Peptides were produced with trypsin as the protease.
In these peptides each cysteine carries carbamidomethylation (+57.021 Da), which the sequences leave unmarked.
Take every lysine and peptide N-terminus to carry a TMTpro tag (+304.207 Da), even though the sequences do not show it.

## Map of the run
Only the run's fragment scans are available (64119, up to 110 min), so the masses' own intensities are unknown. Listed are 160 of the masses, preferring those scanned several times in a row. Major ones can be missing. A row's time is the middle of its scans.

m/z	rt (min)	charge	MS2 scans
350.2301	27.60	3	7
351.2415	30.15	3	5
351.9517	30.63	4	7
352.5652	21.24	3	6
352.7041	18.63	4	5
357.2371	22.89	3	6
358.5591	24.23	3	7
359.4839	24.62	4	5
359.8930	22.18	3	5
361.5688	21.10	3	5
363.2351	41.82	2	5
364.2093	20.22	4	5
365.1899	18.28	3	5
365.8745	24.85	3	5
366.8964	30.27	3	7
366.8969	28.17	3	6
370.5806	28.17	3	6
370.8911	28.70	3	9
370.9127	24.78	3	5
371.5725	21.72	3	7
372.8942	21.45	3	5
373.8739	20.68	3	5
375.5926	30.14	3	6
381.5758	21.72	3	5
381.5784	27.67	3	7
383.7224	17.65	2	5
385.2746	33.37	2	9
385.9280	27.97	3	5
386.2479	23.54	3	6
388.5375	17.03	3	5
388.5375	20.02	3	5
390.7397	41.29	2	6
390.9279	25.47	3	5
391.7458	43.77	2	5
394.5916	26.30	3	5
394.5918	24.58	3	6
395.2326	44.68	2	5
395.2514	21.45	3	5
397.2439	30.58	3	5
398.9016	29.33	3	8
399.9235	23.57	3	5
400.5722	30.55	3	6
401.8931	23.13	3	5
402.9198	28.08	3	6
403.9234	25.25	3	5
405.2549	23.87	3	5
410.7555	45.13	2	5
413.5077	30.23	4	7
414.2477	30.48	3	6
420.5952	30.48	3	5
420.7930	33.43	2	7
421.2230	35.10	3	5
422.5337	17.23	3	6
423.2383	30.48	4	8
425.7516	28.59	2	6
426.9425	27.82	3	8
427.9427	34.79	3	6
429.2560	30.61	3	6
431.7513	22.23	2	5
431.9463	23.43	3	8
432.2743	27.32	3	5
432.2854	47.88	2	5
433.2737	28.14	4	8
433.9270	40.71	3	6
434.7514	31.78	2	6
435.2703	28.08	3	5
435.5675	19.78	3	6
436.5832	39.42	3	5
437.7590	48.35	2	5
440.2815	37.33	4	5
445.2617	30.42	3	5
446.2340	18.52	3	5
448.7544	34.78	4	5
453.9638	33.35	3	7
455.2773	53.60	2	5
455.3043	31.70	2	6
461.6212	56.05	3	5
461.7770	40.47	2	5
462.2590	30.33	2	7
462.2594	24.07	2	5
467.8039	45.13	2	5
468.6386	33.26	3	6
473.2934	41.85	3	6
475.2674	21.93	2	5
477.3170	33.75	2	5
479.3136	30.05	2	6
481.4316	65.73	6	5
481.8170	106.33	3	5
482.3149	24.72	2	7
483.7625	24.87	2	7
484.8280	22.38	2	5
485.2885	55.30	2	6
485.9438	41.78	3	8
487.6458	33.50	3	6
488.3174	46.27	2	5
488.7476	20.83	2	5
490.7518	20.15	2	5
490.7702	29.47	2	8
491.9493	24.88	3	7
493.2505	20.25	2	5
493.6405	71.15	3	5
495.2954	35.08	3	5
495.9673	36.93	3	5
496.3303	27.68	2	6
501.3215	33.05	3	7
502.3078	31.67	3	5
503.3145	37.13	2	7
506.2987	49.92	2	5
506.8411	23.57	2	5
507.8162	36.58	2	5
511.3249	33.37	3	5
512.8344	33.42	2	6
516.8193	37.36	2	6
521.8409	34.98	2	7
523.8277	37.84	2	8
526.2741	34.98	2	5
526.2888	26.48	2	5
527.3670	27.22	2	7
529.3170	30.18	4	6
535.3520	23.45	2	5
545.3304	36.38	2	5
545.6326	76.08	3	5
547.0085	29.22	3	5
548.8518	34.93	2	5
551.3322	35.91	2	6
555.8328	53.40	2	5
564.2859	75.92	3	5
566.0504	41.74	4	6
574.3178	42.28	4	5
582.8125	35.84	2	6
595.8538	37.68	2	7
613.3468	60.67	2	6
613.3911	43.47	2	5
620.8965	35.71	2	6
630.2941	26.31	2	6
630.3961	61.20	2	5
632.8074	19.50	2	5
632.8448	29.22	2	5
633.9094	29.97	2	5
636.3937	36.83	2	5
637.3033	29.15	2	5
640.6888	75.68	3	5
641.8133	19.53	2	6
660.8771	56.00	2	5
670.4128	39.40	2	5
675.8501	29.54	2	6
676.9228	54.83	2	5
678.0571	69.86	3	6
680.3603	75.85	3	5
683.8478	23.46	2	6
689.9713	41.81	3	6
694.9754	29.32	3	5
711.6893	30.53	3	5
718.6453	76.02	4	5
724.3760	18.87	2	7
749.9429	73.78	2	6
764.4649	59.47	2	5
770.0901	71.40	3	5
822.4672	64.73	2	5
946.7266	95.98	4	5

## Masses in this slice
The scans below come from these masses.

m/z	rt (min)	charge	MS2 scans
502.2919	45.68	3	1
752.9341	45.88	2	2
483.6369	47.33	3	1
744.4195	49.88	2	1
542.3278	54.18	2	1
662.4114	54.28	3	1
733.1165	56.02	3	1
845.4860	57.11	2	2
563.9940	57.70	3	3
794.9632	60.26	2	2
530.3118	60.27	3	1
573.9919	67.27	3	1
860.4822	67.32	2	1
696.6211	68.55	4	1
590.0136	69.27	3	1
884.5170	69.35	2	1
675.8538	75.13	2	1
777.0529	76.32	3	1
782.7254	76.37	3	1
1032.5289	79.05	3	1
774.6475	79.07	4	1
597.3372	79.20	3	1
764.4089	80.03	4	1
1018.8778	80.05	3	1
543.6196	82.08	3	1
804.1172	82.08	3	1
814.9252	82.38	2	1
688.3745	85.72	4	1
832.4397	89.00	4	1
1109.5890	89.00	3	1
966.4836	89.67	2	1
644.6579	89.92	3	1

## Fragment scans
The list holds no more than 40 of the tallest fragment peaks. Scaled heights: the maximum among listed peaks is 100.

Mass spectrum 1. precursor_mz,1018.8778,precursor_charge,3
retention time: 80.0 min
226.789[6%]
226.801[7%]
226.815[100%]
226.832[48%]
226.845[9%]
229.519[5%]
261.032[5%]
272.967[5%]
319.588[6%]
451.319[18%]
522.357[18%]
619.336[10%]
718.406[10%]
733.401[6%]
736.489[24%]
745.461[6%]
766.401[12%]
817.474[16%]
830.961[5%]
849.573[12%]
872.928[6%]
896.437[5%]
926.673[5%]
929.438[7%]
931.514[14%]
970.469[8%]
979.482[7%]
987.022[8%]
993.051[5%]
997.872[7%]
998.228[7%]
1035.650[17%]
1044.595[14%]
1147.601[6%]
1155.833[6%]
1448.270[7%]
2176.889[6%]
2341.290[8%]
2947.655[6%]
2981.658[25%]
Annotation:
451.319  y1+
522.357  y2+
619.336  b3+
718.406  b4+
736.489  y4+
817.474  b5+
849.573  y5+
931.514  b6+
1035.650  y6+
1044.595  b7+
Sequence: GEQVVNIGSQDMNDEVWLTLAK [0.90]

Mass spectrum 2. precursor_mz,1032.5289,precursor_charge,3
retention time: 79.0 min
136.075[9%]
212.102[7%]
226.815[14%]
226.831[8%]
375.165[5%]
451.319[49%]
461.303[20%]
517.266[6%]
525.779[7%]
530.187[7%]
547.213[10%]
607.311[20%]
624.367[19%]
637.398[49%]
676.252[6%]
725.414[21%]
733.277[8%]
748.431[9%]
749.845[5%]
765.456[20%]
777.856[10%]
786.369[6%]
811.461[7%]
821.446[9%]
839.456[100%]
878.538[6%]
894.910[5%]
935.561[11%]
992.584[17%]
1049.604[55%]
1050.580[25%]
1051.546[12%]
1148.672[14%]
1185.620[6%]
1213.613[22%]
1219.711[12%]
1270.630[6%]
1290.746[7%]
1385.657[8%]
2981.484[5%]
Annotation:
136.075  imm Y
212.102  internal NP
375.165  internal PNY
451.319  y1+
461.303  b2+
547.213  internal PNYGD
624.367  b3+
637.398  y2+
676.252  internal PNYGDE
725.414  b4+
748.431  y3-NH3+
765.456  y3+
811.461  a5+
821.446  b5-H2O+
839.456  b5+
878.538  y4+
935.561  y5+
992.584  y6+
1049.604  y7+
1148.672  y8+
1185.620  a8+
1213.613  b8+
1219.711  y9+
1270.630  b9+
1290.746  y10+
1385.657  b10+
Sequence: GVYTNPNYGDEGYAAAVGGGLQWK [0.99]

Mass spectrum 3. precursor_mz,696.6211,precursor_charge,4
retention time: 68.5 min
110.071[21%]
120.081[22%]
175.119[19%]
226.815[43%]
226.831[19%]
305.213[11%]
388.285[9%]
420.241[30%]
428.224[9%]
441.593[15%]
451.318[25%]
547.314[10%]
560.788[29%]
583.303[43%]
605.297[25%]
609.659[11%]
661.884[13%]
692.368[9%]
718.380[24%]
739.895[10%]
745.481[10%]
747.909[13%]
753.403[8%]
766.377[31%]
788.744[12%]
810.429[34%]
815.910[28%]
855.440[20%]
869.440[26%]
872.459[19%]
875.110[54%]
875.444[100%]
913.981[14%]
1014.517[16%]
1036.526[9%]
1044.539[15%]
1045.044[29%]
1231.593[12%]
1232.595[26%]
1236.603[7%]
Annotation:
120.081  imm F
175.119  y1+
305.213  tag ion
420.241  b1+
441.593  y8+++
583.303  b2+
609.659  y13+++
661.884  y8++
692.368  parent-NH3++++
747.909  y10++
753.403  b4+
788.744  y18+++
810.429  b5+
872.459  y7-H2O+
913.981  y13++
1014.517  b7+
1044.539  y16++
1045.044  y16++ M+1
Sequence: DYLGGFGFQGDKVTEETRR [0.99]

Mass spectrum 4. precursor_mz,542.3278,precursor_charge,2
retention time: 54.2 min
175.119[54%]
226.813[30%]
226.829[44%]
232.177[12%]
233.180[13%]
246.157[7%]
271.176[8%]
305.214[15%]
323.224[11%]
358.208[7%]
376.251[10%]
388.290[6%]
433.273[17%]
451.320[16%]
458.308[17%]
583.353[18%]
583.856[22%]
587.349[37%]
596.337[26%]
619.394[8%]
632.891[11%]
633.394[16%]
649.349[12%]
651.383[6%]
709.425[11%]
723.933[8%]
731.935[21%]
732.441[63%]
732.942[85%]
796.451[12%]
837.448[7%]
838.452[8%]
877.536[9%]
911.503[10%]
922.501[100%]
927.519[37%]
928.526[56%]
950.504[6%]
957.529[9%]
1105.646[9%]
Annotation: no ion series assigned
Sequence: none found

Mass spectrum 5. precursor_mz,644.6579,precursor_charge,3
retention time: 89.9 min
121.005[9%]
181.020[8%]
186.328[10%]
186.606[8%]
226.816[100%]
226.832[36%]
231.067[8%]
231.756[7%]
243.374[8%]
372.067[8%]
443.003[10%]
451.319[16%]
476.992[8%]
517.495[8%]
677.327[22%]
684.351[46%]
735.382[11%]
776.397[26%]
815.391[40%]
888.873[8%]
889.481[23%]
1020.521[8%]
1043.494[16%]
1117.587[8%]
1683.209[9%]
Annotation:
677.327  y5+
684.351  b3+
776.397  y6+
815.391  b4+
889.481  y7+
1020.521  y8+
1043.494  b6+
1117.587  y9+
Sequence: YTDMPMLVMLEER [0.99]

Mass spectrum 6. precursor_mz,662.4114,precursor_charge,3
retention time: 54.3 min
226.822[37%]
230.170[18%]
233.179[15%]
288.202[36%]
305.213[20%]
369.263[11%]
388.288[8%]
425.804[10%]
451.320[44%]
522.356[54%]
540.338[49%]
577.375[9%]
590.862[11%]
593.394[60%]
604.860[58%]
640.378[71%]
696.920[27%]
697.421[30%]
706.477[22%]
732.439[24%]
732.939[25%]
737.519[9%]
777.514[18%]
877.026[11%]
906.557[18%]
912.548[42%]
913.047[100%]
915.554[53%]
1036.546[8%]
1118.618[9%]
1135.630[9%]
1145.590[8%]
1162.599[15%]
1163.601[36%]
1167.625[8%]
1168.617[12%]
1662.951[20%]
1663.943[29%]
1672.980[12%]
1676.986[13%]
Annotation:
305.213  tag ion
369.263  b1++
425.804  b2++
451.320  y1+
522.356  y2+
540.338  b4++
593.394  y3+
604.860  b5++
640.378  b6++
696.920  b7++
697.421  b7++ M+1
706.477  y4+
732.439  b8++
732.939  b8++ M+1
737.519  b1+
777.514  y5+
906.557  y6+
1135.630  y8+
Sequence: KLNDEAIAAK [0.99]

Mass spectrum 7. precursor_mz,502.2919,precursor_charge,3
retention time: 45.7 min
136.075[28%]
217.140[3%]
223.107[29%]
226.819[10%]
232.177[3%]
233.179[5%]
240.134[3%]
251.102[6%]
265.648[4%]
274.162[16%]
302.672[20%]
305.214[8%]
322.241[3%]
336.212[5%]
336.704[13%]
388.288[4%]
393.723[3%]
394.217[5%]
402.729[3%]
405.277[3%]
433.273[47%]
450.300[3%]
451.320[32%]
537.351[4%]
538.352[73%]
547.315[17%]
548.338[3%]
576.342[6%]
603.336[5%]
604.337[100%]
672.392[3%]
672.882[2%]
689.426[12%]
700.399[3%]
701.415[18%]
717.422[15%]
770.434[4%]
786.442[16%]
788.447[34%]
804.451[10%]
Annotation:
136.075  imm Y
223.107  internal SY-CO
251.102  internal SY
305.214  tag ion
405.277  a1+
433.273  b1+
451.320  y1+
538.352  y2+
547.315  b2+
576.342  a3+
604.337  b3+
689.426  a4+
700.399  b4-NH3+
701.415  y3+
717.422  b4+
770.434  y4-H2O+
786.442  b5-H2O+
788.447  y4+
804.451  b5+
Sequence: QNGISYSK [0.99]

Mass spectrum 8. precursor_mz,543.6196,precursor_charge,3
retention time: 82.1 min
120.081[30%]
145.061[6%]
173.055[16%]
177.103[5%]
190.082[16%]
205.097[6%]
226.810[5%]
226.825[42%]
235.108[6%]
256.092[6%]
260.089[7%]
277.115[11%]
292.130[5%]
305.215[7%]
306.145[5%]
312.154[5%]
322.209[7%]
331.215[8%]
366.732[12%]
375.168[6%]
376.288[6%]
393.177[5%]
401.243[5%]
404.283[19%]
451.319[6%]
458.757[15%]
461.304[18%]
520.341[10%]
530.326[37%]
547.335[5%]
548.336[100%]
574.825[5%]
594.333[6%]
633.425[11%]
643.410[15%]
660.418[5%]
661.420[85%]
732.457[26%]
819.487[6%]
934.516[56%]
Annotation:
120.081  imm F
145.061  internal GS
173.055  y2-NH3+
177.103  internal GF-CO
190.082  y2+
205.097  internal GF
235.108  internal FS
260.089  y3-NH3+
277.115  y3+
292.130  internal GFS
305.215  tag ion
306.145  internal TGF
376.288  a1+
393.177  internal TGFS
404.283  b1+
461.304  b2+
520.341  a3+
530.326  b3-H2O+
548.336  b3+
633.425  a4+
643.410  b4-H2O+
661.420  b4+
732.457  b5+
819.487  b6+
934.516  b7+
Sequence: VGSLASDITGFSGN [0.99]

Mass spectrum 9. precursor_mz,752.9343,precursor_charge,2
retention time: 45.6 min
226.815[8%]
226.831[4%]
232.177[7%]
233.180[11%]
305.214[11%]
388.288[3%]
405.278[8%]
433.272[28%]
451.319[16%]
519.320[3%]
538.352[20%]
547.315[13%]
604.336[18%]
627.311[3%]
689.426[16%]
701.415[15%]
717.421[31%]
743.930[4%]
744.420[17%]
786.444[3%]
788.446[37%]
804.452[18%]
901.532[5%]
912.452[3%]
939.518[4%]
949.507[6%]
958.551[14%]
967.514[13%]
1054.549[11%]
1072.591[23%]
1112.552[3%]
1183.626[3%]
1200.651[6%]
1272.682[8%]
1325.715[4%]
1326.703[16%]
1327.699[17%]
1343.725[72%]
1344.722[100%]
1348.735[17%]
The same neutral mass as scan 7, at another charge and at about the same time. Recurring here: that scan's b2+, b3+, b4+, b5+, y1+, y2+, y3+ and y4+.
Annotation:
305.214  tag ion
405.278  a1+
433.272  b1+
451.319  y1+
519.320  a2+
538.352  y2+
547.315  b2+
604.336  b3+
689.426  a4+
701.415  y3+
717.421  b4+
743.930  parent-H2O++
744.420  parent-NH3++
786.444  b5-H2O+
788.446  y4+
804.452  b5+
901.532  y5+
939.518  a6+
949.507  b6-H2O+
958.551  y6+
967.514  b6+
1054.549  b7+
1072.591  y7+
Sequence: QNGISYSK [0.99]

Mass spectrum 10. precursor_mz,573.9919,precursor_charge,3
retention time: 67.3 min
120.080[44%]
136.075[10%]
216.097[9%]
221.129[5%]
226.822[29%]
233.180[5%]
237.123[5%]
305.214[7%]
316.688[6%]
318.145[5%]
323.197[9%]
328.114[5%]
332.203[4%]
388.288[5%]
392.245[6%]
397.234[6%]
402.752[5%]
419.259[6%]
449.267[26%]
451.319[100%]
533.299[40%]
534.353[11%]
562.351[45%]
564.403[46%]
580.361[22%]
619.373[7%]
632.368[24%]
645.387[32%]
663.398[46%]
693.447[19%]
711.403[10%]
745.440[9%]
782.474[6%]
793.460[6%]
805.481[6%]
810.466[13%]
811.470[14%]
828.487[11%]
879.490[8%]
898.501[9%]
Annotation:
136.075  imm Y
305.214  tag ion
419.259  b1+
451.319  y1+
533.299  b2+
562.351  y2-H2O+
580.361  y2+
632.368  b3+
711.403  y3+
828.487  b5-H2O+
Sequence: NNVITYMEK [0.99]

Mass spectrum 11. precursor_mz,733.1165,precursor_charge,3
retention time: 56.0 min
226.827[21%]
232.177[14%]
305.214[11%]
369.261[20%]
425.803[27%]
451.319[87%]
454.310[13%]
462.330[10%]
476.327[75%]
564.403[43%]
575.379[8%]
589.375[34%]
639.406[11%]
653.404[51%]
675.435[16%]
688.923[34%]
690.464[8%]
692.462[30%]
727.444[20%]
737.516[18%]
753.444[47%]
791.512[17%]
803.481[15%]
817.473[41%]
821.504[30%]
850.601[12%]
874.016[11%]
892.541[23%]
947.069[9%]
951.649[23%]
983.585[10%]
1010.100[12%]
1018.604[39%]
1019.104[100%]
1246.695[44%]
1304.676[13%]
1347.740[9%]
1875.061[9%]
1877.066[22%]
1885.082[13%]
Annotation:
305.214  tag ion
369.261  b1++
425.803  b2++
451.319  y1+
476.327  b3++
564.403  y2+
589.375  b5++
653.404  b6++
675.435  y3-NH3+
688.923  b7++
692.462  y3+
727.444  parent-NH3+++
737.516  b1+
753.444  b8++
817.473  b9++
821.504  y4+
850.601  b2+
874.016  b10++
892.541  y5+
951.649  b3+
1246.695  y8+
1347.740  y9+
Sequence: KLTPEQAEQIK [0.99]

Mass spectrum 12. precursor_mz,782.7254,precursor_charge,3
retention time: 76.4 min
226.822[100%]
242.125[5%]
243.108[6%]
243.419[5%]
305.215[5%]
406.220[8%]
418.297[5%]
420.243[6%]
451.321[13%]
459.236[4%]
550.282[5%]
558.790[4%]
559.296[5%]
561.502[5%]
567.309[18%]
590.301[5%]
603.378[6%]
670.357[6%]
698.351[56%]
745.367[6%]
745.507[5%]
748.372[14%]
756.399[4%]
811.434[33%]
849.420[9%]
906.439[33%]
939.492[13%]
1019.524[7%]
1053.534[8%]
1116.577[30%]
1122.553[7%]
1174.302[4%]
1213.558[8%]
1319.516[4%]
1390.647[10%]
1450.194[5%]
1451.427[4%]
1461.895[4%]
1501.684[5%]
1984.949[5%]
Annotation:
243.108  internal QGG
305.215  tag ion
420.243  b1+
459.236  y4-NH3+
567.309  b2+
590.301  y6+
670.357  a3+
698.351  b3+
748.372  y8+
811.434  b4+
849.420  y9+
906.439  y10+
939.492  b5+
1019.524  y11+
1053.534  b7+
1213.558  b8+
Sequence: DFMIQGGCP(ox)LGTGTGGPGFR isolated at M+1 [0.90]

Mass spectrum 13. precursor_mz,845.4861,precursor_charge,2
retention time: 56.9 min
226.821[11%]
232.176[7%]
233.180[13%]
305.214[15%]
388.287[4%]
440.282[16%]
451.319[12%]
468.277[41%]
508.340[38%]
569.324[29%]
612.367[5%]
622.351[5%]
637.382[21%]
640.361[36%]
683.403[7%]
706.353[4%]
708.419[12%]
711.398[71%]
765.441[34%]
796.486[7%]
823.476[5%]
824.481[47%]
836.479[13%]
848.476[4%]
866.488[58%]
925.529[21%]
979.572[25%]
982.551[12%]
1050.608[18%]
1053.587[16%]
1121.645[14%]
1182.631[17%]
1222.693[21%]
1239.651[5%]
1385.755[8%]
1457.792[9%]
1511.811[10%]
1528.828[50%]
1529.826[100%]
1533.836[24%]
Annotation:
305.214  tag ion
440.282  a1+
451.319  y1+
468.277  b1+
508.340  y2+
569.324  b2+
612.367  a3+
622.351  b3-H2O+
637.382  y3+
640.361  b3+
683.403  a4+
708.419  y4+
711.398  b4+
765.441  y5+
796.486  a5+
824.481  b5+
836.479  parent-H2O++
848.476  y6-H2O+
866.488  y6+
925.529  b6+
979.572  y7+
982.551  b7+
1050.608  y8+
1053.587  b8+
1121.645  y9+
1182.631  b9+
1222.693  y10+
1239.651  b10+
Sequence: YTAAITGAEGK [0.99]

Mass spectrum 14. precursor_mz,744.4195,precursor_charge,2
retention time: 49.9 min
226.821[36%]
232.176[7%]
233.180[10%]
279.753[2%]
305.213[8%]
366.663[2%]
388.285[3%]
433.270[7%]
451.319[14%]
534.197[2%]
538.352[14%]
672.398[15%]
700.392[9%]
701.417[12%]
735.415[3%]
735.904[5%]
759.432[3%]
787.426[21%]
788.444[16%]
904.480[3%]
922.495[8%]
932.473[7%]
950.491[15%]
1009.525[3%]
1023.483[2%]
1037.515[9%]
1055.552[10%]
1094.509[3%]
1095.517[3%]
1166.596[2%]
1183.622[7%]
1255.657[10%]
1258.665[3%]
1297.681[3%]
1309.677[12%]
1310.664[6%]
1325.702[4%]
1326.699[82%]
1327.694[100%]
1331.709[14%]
Against scan 7, the neutral mass is about 17.03 Da lighter. Recurring here: scan 7's b1+, y1+, y2+, y3+ and y4+. Moved by the same mass: scan 7's b4+ to 700.392, b5+ to 787.426.
Annotation:
305.213  tag ion
433.270  b1+
451.319  y1+
538.352  y2+
672.398  a4+
700.392  b4+
701.417  y3+
735.415  parent-H2O++
735.904  parent-NH3++
759.432  a5+
787.426  b5+
788.444  y4+
922.495  a6+
932.473  b6-H2O+
950.491  b6+
1009.525  a7+
1037.515  b7+
1055.552  y7+
Sequence: QN(-nh3)GISYSK [0.70]

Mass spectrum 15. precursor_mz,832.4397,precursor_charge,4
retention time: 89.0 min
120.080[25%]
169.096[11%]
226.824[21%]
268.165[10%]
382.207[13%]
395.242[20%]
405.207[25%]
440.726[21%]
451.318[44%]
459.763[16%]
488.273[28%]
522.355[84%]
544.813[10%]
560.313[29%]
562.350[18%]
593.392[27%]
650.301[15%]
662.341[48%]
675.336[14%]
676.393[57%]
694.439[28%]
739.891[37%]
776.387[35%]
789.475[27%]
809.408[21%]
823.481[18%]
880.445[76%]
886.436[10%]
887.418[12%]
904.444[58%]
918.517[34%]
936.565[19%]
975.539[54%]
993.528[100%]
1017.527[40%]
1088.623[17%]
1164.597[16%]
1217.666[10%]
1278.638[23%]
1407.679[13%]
Annotation:
120.080  imm F
169.096  internal PA
268.165  internal PAV
382.207  internal PAVN
451.318  y1+
522.355  y2+
593.392  y3+
662.341  b3+
694.439  y4+
809.408  b4+
823.481  y5+
880.445  b5+
936.565  y6+
993.528  b6+
Sequence: ENNFALPAVNCVGTDSINAVLETAAK [0.90]
Likely also present: SGLNLEGLENFIQTDASINR, 3+, precursor 832.44. Ions: y5+ 560.313, b3+ 562.350, y6+ 675.336, b4+ 676.393, y7+ 776.387, b5+ 789.475, y8+ 904.444, b6+ 918.517, b7+ 975.539, y9+ 1017.527, b8+ 1088.623, y10+ 1164.597, b9+ 1217.666, y11+ 1278.638, y12+ 1407.679

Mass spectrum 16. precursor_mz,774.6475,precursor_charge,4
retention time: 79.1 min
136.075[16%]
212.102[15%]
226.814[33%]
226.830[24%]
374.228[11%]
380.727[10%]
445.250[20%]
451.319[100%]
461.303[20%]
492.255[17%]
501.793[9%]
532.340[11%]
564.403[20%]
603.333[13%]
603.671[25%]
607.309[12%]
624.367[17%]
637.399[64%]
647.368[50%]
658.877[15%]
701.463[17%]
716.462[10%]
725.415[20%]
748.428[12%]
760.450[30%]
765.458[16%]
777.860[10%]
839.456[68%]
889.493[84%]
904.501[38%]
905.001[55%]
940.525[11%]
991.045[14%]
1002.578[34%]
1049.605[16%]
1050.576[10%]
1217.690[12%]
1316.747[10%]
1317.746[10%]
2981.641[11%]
The same neutral mass as scan 2, at another charge and at about the same time. Recurring here: scan 2's b2+, b3+, b4+, b5+, y1+, y2+, y3+ and y7+.
Annotation:
136.075  imm Y
451.319  y1+
461.303  b2+
624.367  b3+
637.399  y2+
725.415  b4+
748.428  y3-NH3+
765.458  y3+
839.456  b5+
1049.605  y7+
Sequence: GVYTNPNYGDEGYAAAVGGGLQWK [0.90]
Likely also present: NIDIELITAPGTHVVAQTTDHIK, 4+, precursor 774.44. Ions: b2+ 532.340, y2+ 564.403, b3+ 647.368, y3+ 701.463, b4+ 760.450, b5+ 889.493, b6+ 1002.578, y9+ 1316.747

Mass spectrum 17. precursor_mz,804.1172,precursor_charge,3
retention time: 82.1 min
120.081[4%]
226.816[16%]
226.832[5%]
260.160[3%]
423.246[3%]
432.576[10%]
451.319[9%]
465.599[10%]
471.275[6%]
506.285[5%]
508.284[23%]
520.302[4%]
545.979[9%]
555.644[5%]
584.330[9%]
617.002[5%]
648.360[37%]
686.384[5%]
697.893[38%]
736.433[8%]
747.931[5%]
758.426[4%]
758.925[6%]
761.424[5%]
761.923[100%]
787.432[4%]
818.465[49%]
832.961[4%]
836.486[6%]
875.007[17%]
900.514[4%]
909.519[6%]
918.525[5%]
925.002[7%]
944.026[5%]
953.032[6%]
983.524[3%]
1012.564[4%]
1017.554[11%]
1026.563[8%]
Annotation:
260.160  y3+
520.302  b6++
584.330  b7++
648.360  b8++
697.893  b9++
761.923  b10++
818.465  b11++
875.007  b12++
909.519  b13-H2O++
918.525  b13++
953.032  b14-H2O++
1017.554  b15-H2O++
1026.563  b15++
Sequence: RAHELQQQVQILSSEVLGA [0.99]

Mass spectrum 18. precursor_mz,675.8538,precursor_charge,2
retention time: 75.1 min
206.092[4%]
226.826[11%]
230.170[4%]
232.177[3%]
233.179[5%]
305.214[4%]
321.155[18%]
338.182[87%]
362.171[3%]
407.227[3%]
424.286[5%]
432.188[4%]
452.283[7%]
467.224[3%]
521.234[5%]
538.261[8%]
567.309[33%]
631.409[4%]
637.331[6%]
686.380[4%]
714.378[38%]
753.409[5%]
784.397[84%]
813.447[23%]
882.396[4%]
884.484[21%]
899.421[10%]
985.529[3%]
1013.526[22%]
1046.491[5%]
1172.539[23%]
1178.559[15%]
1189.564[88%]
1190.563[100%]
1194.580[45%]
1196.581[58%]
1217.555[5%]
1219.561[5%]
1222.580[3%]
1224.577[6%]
Annotation:
305.214  tag ion
321.155  y2-NH3+
338.182  y2+
362.171  internal DFV
424.286  a1+
452.283  b1+
467.224  y3+
521.234  y4-NH3+
538.261  y4+
567.309  b2+
637.331  y5+
686.380  a3+
714.378  b3+
784.397  y6+
813.447  b4+
882.396  y7-NH3+
884.484  b5+
899.421  y7+
985.529  a6+
1013.526  b6+
Sequence: FDFVAEYR [0.99]

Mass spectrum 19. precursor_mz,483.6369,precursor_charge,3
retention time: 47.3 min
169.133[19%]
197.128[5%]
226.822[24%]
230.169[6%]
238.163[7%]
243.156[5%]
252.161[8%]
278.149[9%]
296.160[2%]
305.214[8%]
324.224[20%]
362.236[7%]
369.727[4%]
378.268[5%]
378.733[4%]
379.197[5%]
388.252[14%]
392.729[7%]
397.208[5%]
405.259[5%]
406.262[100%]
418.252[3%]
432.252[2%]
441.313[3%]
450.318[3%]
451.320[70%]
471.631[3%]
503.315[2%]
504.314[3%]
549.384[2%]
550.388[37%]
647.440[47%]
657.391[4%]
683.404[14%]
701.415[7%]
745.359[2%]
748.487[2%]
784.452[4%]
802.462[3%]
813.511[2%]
Annotation:
169.133  internal PV-CO
197.128  internal PV
278.149  internal PPT-H2O
296.160  internal PPT
305.214  tag ion
324.224  y3++
378.268  a1+
397.208  internal PPTT
406.262  b1+
451.320  y1+
503.315  b2+
550.388  y2+
647.440  y3+
683.404  b4-H2O+
701.415  b4+
748.487  y4+
784.452  b5-H2O+
802.462  b5+
Sequence: TPPTTPVK [0.99]

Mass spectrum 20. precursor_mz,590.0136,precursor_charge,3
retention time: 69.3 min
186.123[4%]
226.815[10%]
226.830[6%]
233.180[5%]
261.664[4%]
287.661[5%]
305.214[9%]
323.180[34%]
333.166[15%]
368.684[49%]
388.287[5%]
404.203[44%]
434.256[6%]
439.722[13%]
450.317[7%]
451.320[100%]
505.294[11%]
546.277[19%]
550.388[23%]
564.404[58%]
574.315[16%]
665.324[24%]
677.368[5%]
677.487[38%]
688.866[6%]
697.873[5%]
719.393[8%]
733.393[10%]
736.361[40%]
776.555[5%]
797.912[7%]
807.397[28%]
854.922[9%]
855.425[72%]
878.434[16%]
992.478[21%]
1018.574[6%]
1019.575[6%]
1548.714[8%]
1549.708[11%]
Annotation:
305.214  tag ion
434.256  b1+
451.320  y1+
505.294  b2+
564.404  y2+
665.324  b3+
677.487  y3+
736.361  b4+
776.555  y4+
807.397  b5+
878.434  b6+
992.478  b7+
Sequence: EACAAANVLLK [0.99]

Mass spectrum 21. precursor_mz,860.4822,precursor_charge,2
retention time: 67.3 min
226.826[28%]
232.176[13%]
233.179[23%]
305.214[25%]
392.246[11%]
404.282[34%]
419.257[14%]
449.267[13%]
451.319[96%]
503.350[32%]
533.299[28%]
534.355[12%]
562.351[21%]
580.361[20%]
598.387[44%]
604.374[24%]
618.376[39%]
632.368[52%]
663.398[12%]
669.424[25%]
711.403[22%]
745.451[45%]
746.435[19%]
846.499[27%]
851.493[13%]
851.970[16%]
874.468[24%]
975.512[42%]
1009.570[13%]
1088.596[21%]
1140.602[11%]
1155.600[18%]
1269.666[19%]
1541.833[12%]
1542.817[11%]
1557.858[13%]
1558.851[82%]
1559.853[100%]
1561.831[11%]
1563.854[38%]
The same neutral mass as scan 10, at another charge and at about the same time. Recurring here: scan 10's b1+, b2+, b3+, y1+, y2+ and y3+.
Annotation:
305.214  tag ion
419.257  b1+
451.319  y1+
533.299  b2+
562.351  y2-H2O+
580.361  y2+
604.374  a3+
632.368  b3+
711.403  y3+
745.451  b4+
846.499  b5+
851.970  parent-NH3++
874.468  y4+
975.512  y5+
1009.570  b6+
1088.596  y6+
1140.602  b7+
Sequence: NNVITYMEK [0.99]

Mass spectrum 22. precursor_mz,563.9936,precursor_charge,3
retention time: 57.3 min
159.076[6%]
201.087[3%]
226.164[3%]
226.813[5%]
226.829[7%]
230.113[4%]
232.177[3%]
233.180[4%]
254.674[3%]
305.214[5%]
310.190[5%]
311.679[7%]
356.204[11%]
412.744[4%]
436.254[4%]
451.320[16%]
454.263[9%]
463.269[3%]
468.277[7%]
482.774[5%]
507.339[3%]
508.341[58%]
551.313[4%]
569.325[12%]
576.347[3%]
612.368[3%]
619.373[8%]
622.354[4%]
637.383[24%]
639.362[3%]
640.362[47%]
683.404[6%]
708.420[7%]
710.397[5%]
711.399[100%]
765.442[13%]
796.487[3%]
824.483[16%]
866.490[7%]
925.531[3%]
Same neutral mass as scan 13, in a different charge state and at about the same time. Shared peaks include that scan's b5+, b6+, y1+, y2+, y3+, y4+, y5+ and y6+.
Annotation:
159.076  internal TG
201.087  internal AE
226.164  y1++
230.113  internal TGA
254.674  y2++
305.214  tag ion
310.190  y3-H2O++
451.320  y1+
468.277  b1+
508.341  y2+
551.313  b2-H2O+
569.325  b2+
612.368  a3+
619.373  y3-H2O+
622.354  b3-H2O+
637.383  y3+
640.362  b3+
683.404  a4+
708.420  y4+
711.399  b4+
765.442  y5+
796.487  a5+
824.483  b5+
866.490  y6+
925.531  b6+
Sequence: YTAAITGAEGK [0.99]

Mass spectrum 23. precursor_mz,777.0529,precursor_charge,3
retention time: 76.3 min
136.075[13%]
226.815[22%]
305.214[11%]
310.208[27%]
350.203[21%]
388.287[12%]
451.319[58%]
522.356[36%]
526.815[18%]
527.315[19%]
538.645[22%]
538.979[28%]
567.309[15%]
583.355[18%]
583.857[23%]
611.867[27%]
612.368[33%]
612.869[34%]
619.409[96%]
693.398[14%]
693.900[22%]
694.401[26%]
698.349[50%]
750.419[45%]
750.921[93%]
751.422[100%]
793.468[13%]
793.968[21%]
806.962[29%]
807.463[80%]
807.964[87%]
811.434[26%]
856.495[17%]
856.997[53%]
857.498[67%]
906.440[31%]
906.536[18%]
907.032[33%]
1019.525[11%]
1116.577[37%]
Annotation:
305.214  tag ion
567.309  b2+
698.349  b3+
811.434  b4+
906.440  y10+
1019.525  y11+
1116.577  y12+
Sequence: DFMIQGGCPLGTGTGGPGFR [0.90]

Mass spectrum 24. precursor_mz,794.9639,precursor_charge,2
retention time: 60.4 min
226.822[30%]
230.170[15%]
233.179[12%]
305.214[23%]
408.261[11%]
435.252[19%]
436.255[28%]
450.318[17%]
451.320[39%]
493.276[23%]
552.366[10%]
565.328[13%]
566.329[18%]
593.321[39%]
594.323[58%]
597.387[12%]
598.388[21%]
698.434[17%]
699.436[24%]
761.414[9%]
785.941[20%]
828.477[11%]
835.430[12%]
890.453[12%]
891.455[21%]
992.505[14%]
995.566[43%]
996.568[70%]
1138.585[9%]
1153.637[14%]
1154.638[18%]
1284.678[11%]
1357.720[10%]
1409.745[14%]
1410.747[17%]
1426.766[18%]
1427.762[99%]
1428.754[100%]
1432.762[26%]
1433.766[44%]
Annotation:
305.214  tag ion
451.320  y1+
552.366  y2+
1138.585  b8+
Sequence: GEFANTLTK [0.50]
Likely also present: MGTPAETFK, 2+, precursor 795.44. Ions: b2+ 493.276, b3+ 594.323, y2+ 598.388, y3+ 699.436, y4+ 828.477, b6+ 891.455, b7+ 992.505, y6+ 996.568, y8+ 1154.638

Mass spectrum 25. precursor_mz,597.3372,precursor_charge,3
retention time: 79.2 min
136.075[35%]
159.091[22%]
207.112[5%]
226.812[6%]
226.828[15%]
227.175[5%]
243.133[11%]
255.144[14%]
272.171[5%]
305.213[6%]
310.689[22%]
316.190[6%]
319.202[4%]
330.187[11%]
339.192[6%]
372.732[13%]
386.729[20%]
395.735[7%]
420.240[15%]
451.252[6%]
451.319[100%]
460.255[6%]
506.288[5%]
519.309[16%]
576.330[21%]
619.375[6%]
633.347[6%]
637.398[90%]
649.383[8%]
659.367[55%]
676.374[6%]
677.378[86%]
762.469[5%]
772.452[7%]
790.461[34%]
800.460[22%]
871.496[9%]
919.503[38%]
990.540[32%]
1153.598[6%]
Annotation:
136.075  imm Y
159.091  imm W
243.133  internal LE
305.213  tag ion
310.689  y2-NH3++
319.202  y2++
420.240  b1+
451.319  y1+
519.309  b2+
576.330  b3+
637.398  y2+
649.383  a4+
659.367  b4-H2O+
677.378  b4+
762.469  a5+
772.452  b5-H2O+
790.461  b5+
800.460  y3+
871.496  y4+
919.503  b6+
990.540  b7+
1153.598  b8+
Sequence: DVGTLEAYWK [0.99]

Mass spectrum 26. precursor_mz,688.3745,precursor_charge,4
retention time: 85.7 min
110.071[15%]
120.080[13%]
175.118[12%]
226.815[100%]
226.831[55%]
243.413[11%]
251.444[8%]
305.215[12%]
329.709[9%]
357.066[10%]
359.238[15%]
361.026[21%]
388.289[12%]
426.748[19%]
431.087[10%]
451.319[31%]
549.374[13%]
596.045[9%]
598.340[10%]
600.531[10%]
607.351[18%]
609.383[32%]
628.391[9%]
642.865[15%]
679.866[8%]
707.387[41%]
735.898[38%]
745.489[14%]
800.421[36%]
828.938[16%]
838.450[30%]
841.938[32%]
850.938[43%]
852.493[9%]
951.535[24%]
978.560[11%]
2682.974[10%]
Annotation:
110.071  imm H
120.080  imm F
175.118  y1+
305.215  tag ion
359.238  y3+
426.748  b4++
598.340  b7-H2O++
607.351  b7++
609.383  y5+
642.865  b8++
707.387  b9++
735.898  b10++
800.421  b11++
838.450  y7+
841.938  b12-H2O++
850.938  b12++
852.493  b4+
951.535  y8+
Sequence: RIYDIFTAEGETVLNDHIALR [0.99]

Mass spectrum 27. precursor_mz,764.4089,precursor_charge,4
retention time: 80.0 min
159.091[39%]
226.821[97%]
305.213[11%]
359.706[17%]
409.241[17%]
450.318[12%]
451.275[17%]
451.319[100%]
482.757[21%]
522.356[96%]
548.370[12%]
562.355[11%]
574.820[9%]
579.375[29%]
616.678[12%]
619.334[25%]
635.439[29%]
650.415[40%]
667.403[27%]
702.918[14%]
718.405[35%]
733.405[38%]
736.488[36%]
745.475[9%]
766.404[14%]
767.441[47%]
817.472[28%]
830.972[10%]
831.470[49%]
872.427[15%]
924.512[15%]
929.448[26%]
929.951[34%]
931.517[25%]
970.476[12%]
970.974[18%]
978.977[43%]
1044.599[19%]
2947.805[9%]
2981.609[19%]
The same neutral mass as scan 1, at another charge and at about the same time. The peaks in common include that scan's b3+, b4+, b5+, b6+, b7+, y1+, y2+ and y4+.
Annotation:
159.091  imm W
305.213  tag ion
451.319  y1+
522.356  y2+
619.334  b3+
635.439  y3+
718.405  b4+
736.488  y4+
817.472  b5+
931.517  b6+
1044.599  b7+
Sequence: GEQVVNIGSQDMNDEVWLTLAK [0.90]

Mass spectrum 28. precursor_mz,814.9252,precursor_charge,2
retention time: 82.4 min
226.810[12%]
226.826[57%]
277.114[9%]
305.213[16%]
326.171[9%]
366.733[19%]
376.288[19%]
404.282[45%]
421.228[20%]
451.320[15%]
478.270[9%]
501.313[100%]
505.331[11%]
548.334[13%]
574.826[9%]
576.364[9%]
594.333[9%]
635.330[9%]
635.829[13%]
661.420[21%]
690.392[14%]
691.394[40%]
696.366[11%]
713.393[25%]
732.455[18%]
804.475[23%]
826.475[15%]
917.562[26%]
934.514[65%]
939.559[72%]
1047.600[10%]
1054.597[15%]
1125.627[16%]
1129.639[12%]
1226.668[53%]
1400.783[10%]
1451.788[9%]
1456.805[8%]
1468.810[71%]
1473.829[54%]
The same neutral mass as scan 8, at another charge and at about the same time. Recurring here: that scan's b1+, b3+, b4+, b5+, b7+ and y3+.
Annotation:
277.114  y3+
305.213  tag ion
376.288  a1+
404.282  b1+
548.334  b3+
661.420  b4+
732.455  b5+
934.514  b7+
1047.600  b8+
Sequence: VGSLASDITGFSGN [0.99]
Likely also present: VTADILPDLVNR, 2+, precursor 815.48. Ions: y4+ 501.313, b2+ 505.331, b3+ 576.364, b4+ 691.394, y6+ 713.393, b5+ 804.475, y7+ 826.475, b6+ 917.562, y8+ 939.559, y10+ 1125.627, b8+ 1129.639, y11+ 1226.668

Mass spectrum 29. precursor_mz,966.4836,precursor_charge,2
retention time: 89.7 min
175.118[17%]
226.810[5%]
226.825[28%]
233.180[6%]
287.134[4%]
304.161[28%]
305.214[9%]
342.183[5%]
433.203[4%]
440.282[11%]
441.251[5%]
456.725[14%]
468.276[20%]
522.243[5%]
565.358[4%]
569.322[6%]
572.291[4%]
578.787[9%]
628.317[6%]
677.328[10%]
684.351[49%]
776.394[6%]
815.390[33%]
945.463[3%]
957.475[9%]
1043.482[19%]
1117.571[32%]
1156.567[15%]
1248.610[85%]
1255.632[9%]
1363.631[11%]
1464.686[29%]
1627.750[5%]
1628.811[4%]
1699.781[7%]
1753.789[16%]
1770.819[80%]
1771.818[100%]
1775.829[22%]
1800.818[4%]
Same neutral mass as scan 5, at another charge and at about the same time. The peaks in common include that scan's b3+, b4+, b6+, y5+, y6+ and y9+.
Annotation:
175.118  y1+
287.134  y2-NH3+
304.161  y2+
305.214  tag ion
342.183  internal PML
433.203  y3+
440.282  a1+
441.251  internal PMLV
468.276  b1+
569.322  b2+
572.291  internal PMLVM
677.328  y5+
684.351  b3+
776.394  y6+
815.390  b4+
957.475  parent-H2O++
1043.482  b6+
1117.571  y9+
1156.567  b7+
1248.610  y10+
1255.632  b8+
1363.631  y11+
1464.686  y12+
1628.811  b11+
Sequence: YTDMPMLVMLEER [0.99]

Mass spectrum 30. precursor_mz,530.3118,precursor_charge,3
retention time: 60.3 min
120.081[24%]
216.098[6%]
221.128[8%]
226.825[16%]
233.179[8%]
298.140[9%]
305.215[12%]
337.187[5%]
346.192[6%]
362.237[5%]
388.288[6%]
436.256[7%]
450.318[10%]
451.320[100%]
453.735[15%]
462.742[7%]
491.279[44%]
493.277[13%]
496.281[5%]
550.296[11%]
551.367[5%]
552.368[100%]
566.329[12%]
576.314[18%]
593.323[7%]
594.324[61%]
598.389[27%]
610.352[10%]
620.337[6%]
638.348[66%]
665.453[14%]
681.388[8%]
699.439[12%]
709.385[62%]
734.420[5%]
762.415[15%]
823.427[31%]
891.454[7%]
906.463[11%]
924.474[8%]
Annotation:
120.081  imm F
216.098  internal NT
305.215  tag ion
362.237  b1+
451.320  y1+
491.279  b2+
552.368  y2+
610.352  a3+
620.337  b3-H2O+
638.348  b3+
665.453  y3+
681.388  a4+
709.385  b4+
823.427  b5+
906.463  b6-H2O+
924.474  b6+
Sequence: GEFANTLTK [0.99]
Likely also present: MGTPAETFK, 3+, precursor 530.63. Ions: b2+ 493.277, b3+ 594.324, y2+ 598.389, y3+ 699.439, b5+ 762.415, b6+ 891.454

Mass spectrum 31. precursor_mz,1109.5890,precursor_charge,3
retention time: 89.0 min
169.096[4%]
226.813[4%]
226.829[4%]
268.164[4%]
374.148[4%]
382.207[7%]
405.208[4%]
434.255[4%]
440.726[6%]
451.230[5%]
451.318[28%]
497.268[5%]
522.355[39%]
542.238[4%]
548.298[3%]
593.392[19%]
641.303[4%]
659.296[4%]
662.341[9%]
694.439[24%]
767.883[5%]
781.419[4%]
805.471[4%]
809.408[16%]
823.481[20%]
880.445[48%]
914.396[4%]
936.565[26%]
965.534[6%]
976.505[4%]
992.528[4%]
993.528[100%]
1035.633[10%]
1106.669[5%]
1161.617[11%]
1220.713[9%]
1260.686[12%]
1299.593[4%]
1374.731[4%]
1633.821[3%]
The same neutral mass as scan 15, at another charge and at about the same time. The peaks in common include scan 15's b5+, b6+, y1+, y2+, y3+, y4+, y5+ and y6+.
Annotation:
169.096  internal PA
268.164  internal PAV
374.148  internal VNC
382.207  internal PAVN
434.255  b1+
451.318  y1+
522.355  y2+
542.238  internal PAVNC
548.298  b2+
593.392  y3+
641.303  internal PAVNCV
662.341  b3+
694.439  y4+
805.471  y5-H2O+
809.408  b4+
823.481  y5+
880.445  b5+
936.565  y6+
965.534  a6+
976.505  b6-NH3+
993.528  b6+
1035.633  y7+
1106.669  y8+
1161.617  b8+
1220.713  y9+
1260.686  b9+
1374.731  b10+
1633.821  b12+
Sequence: ENNFALPAVNCVGTDSINAVLETAAK [0.99]

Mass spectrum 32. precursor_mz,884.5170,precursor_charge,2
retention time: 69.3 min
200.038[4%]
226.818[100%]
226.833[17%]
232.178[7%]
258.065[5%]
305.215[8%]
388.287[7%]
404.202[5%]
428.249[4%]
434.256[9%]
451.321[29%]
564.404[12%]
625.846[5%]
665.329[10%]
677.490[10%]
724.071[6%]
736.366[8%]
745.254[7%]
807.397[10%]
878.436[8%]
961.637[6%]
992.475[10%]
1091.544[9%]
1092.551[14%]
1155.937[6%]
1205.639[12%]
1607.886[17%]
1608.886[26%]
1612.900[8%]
The same neutral mass as scan 20, at another charge and at about the same time. Shared peaks include that scan's b3+, b4+, b5+, b6+, b7+, y1+, y2+ and y3+.
Annotation:
305.215  tag ion
434.256  b1+
451.321  y1+
564.404  y2+
665.329  b3+
677.490  y3+
736.366  b4+
807.397  b5+
878.436  b6+
961.637  y6+
992.475  b7+
1091.544  b8+
Sequence: EACAAANVLLK [0.99]

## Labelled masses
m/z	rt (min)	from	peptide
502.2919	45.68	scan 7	QNGISYSK
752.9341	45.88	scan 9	QNGISYSK
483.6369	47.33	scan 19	TPPTTPVK
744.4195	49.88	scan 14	QN(-nh3)GISYSK (uncertain)
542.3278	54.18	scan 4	unlabelled
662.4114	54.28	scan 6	KLNDEAIAAK
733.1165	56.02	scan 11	KLTPEQAEQIK
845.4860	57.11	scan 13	YTAAITGAEGK
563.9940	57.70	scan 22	YTAAITGAEGK
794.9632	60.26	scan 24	GEFANTLTK (uncertain)
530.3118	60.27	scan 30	GEFANTLTK
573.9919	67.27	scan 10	NNVITYMEK
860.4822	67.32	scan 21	NNVITYMEK
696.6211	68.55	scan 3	DYLGGFGFQGDKVTEETRR
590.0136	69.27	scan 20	EACAAANVLLK
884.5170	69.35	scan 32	EACAAANVLLK
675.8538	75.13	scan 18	FDFVAEYR
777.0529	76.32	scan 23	DFMIQGGCPLGTGTGGPGFR
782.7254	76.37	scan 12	DFMIQGGCP(ox)LGTGTGGPGFR isolated at M+1
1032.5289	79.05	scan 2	GVYTNPNYGDEGYAAAVGGGLQWK
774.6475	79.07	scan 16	GVYTNPNYGDEGYAAAVGGGLQWK
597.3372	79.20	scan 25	DVGTLEAYWK
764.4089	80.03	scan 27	GEQVVNIGSQDMNDEVWLTLAK
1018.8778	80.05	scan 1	GEQVVNIGSQDMNDEVWLTLAK
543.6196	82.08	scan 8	VGSLASDITGFSGN
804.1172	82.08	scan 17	RAHELQQQVQILSSEVLGA
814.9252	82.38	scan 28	VGSLASDITGFSGN
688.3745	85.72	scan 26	RIYDIFTAEGETVLNDHIALR
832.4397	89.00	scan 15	ENNFALPAVNCVGTDSINAVLETAAK
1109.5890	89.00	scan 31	ENNFALPAVNCVGTDSINAVLETAAK
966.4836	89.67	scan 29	YTDMPMLVMLEER
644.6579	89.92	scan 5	YTDMPMLVMLEER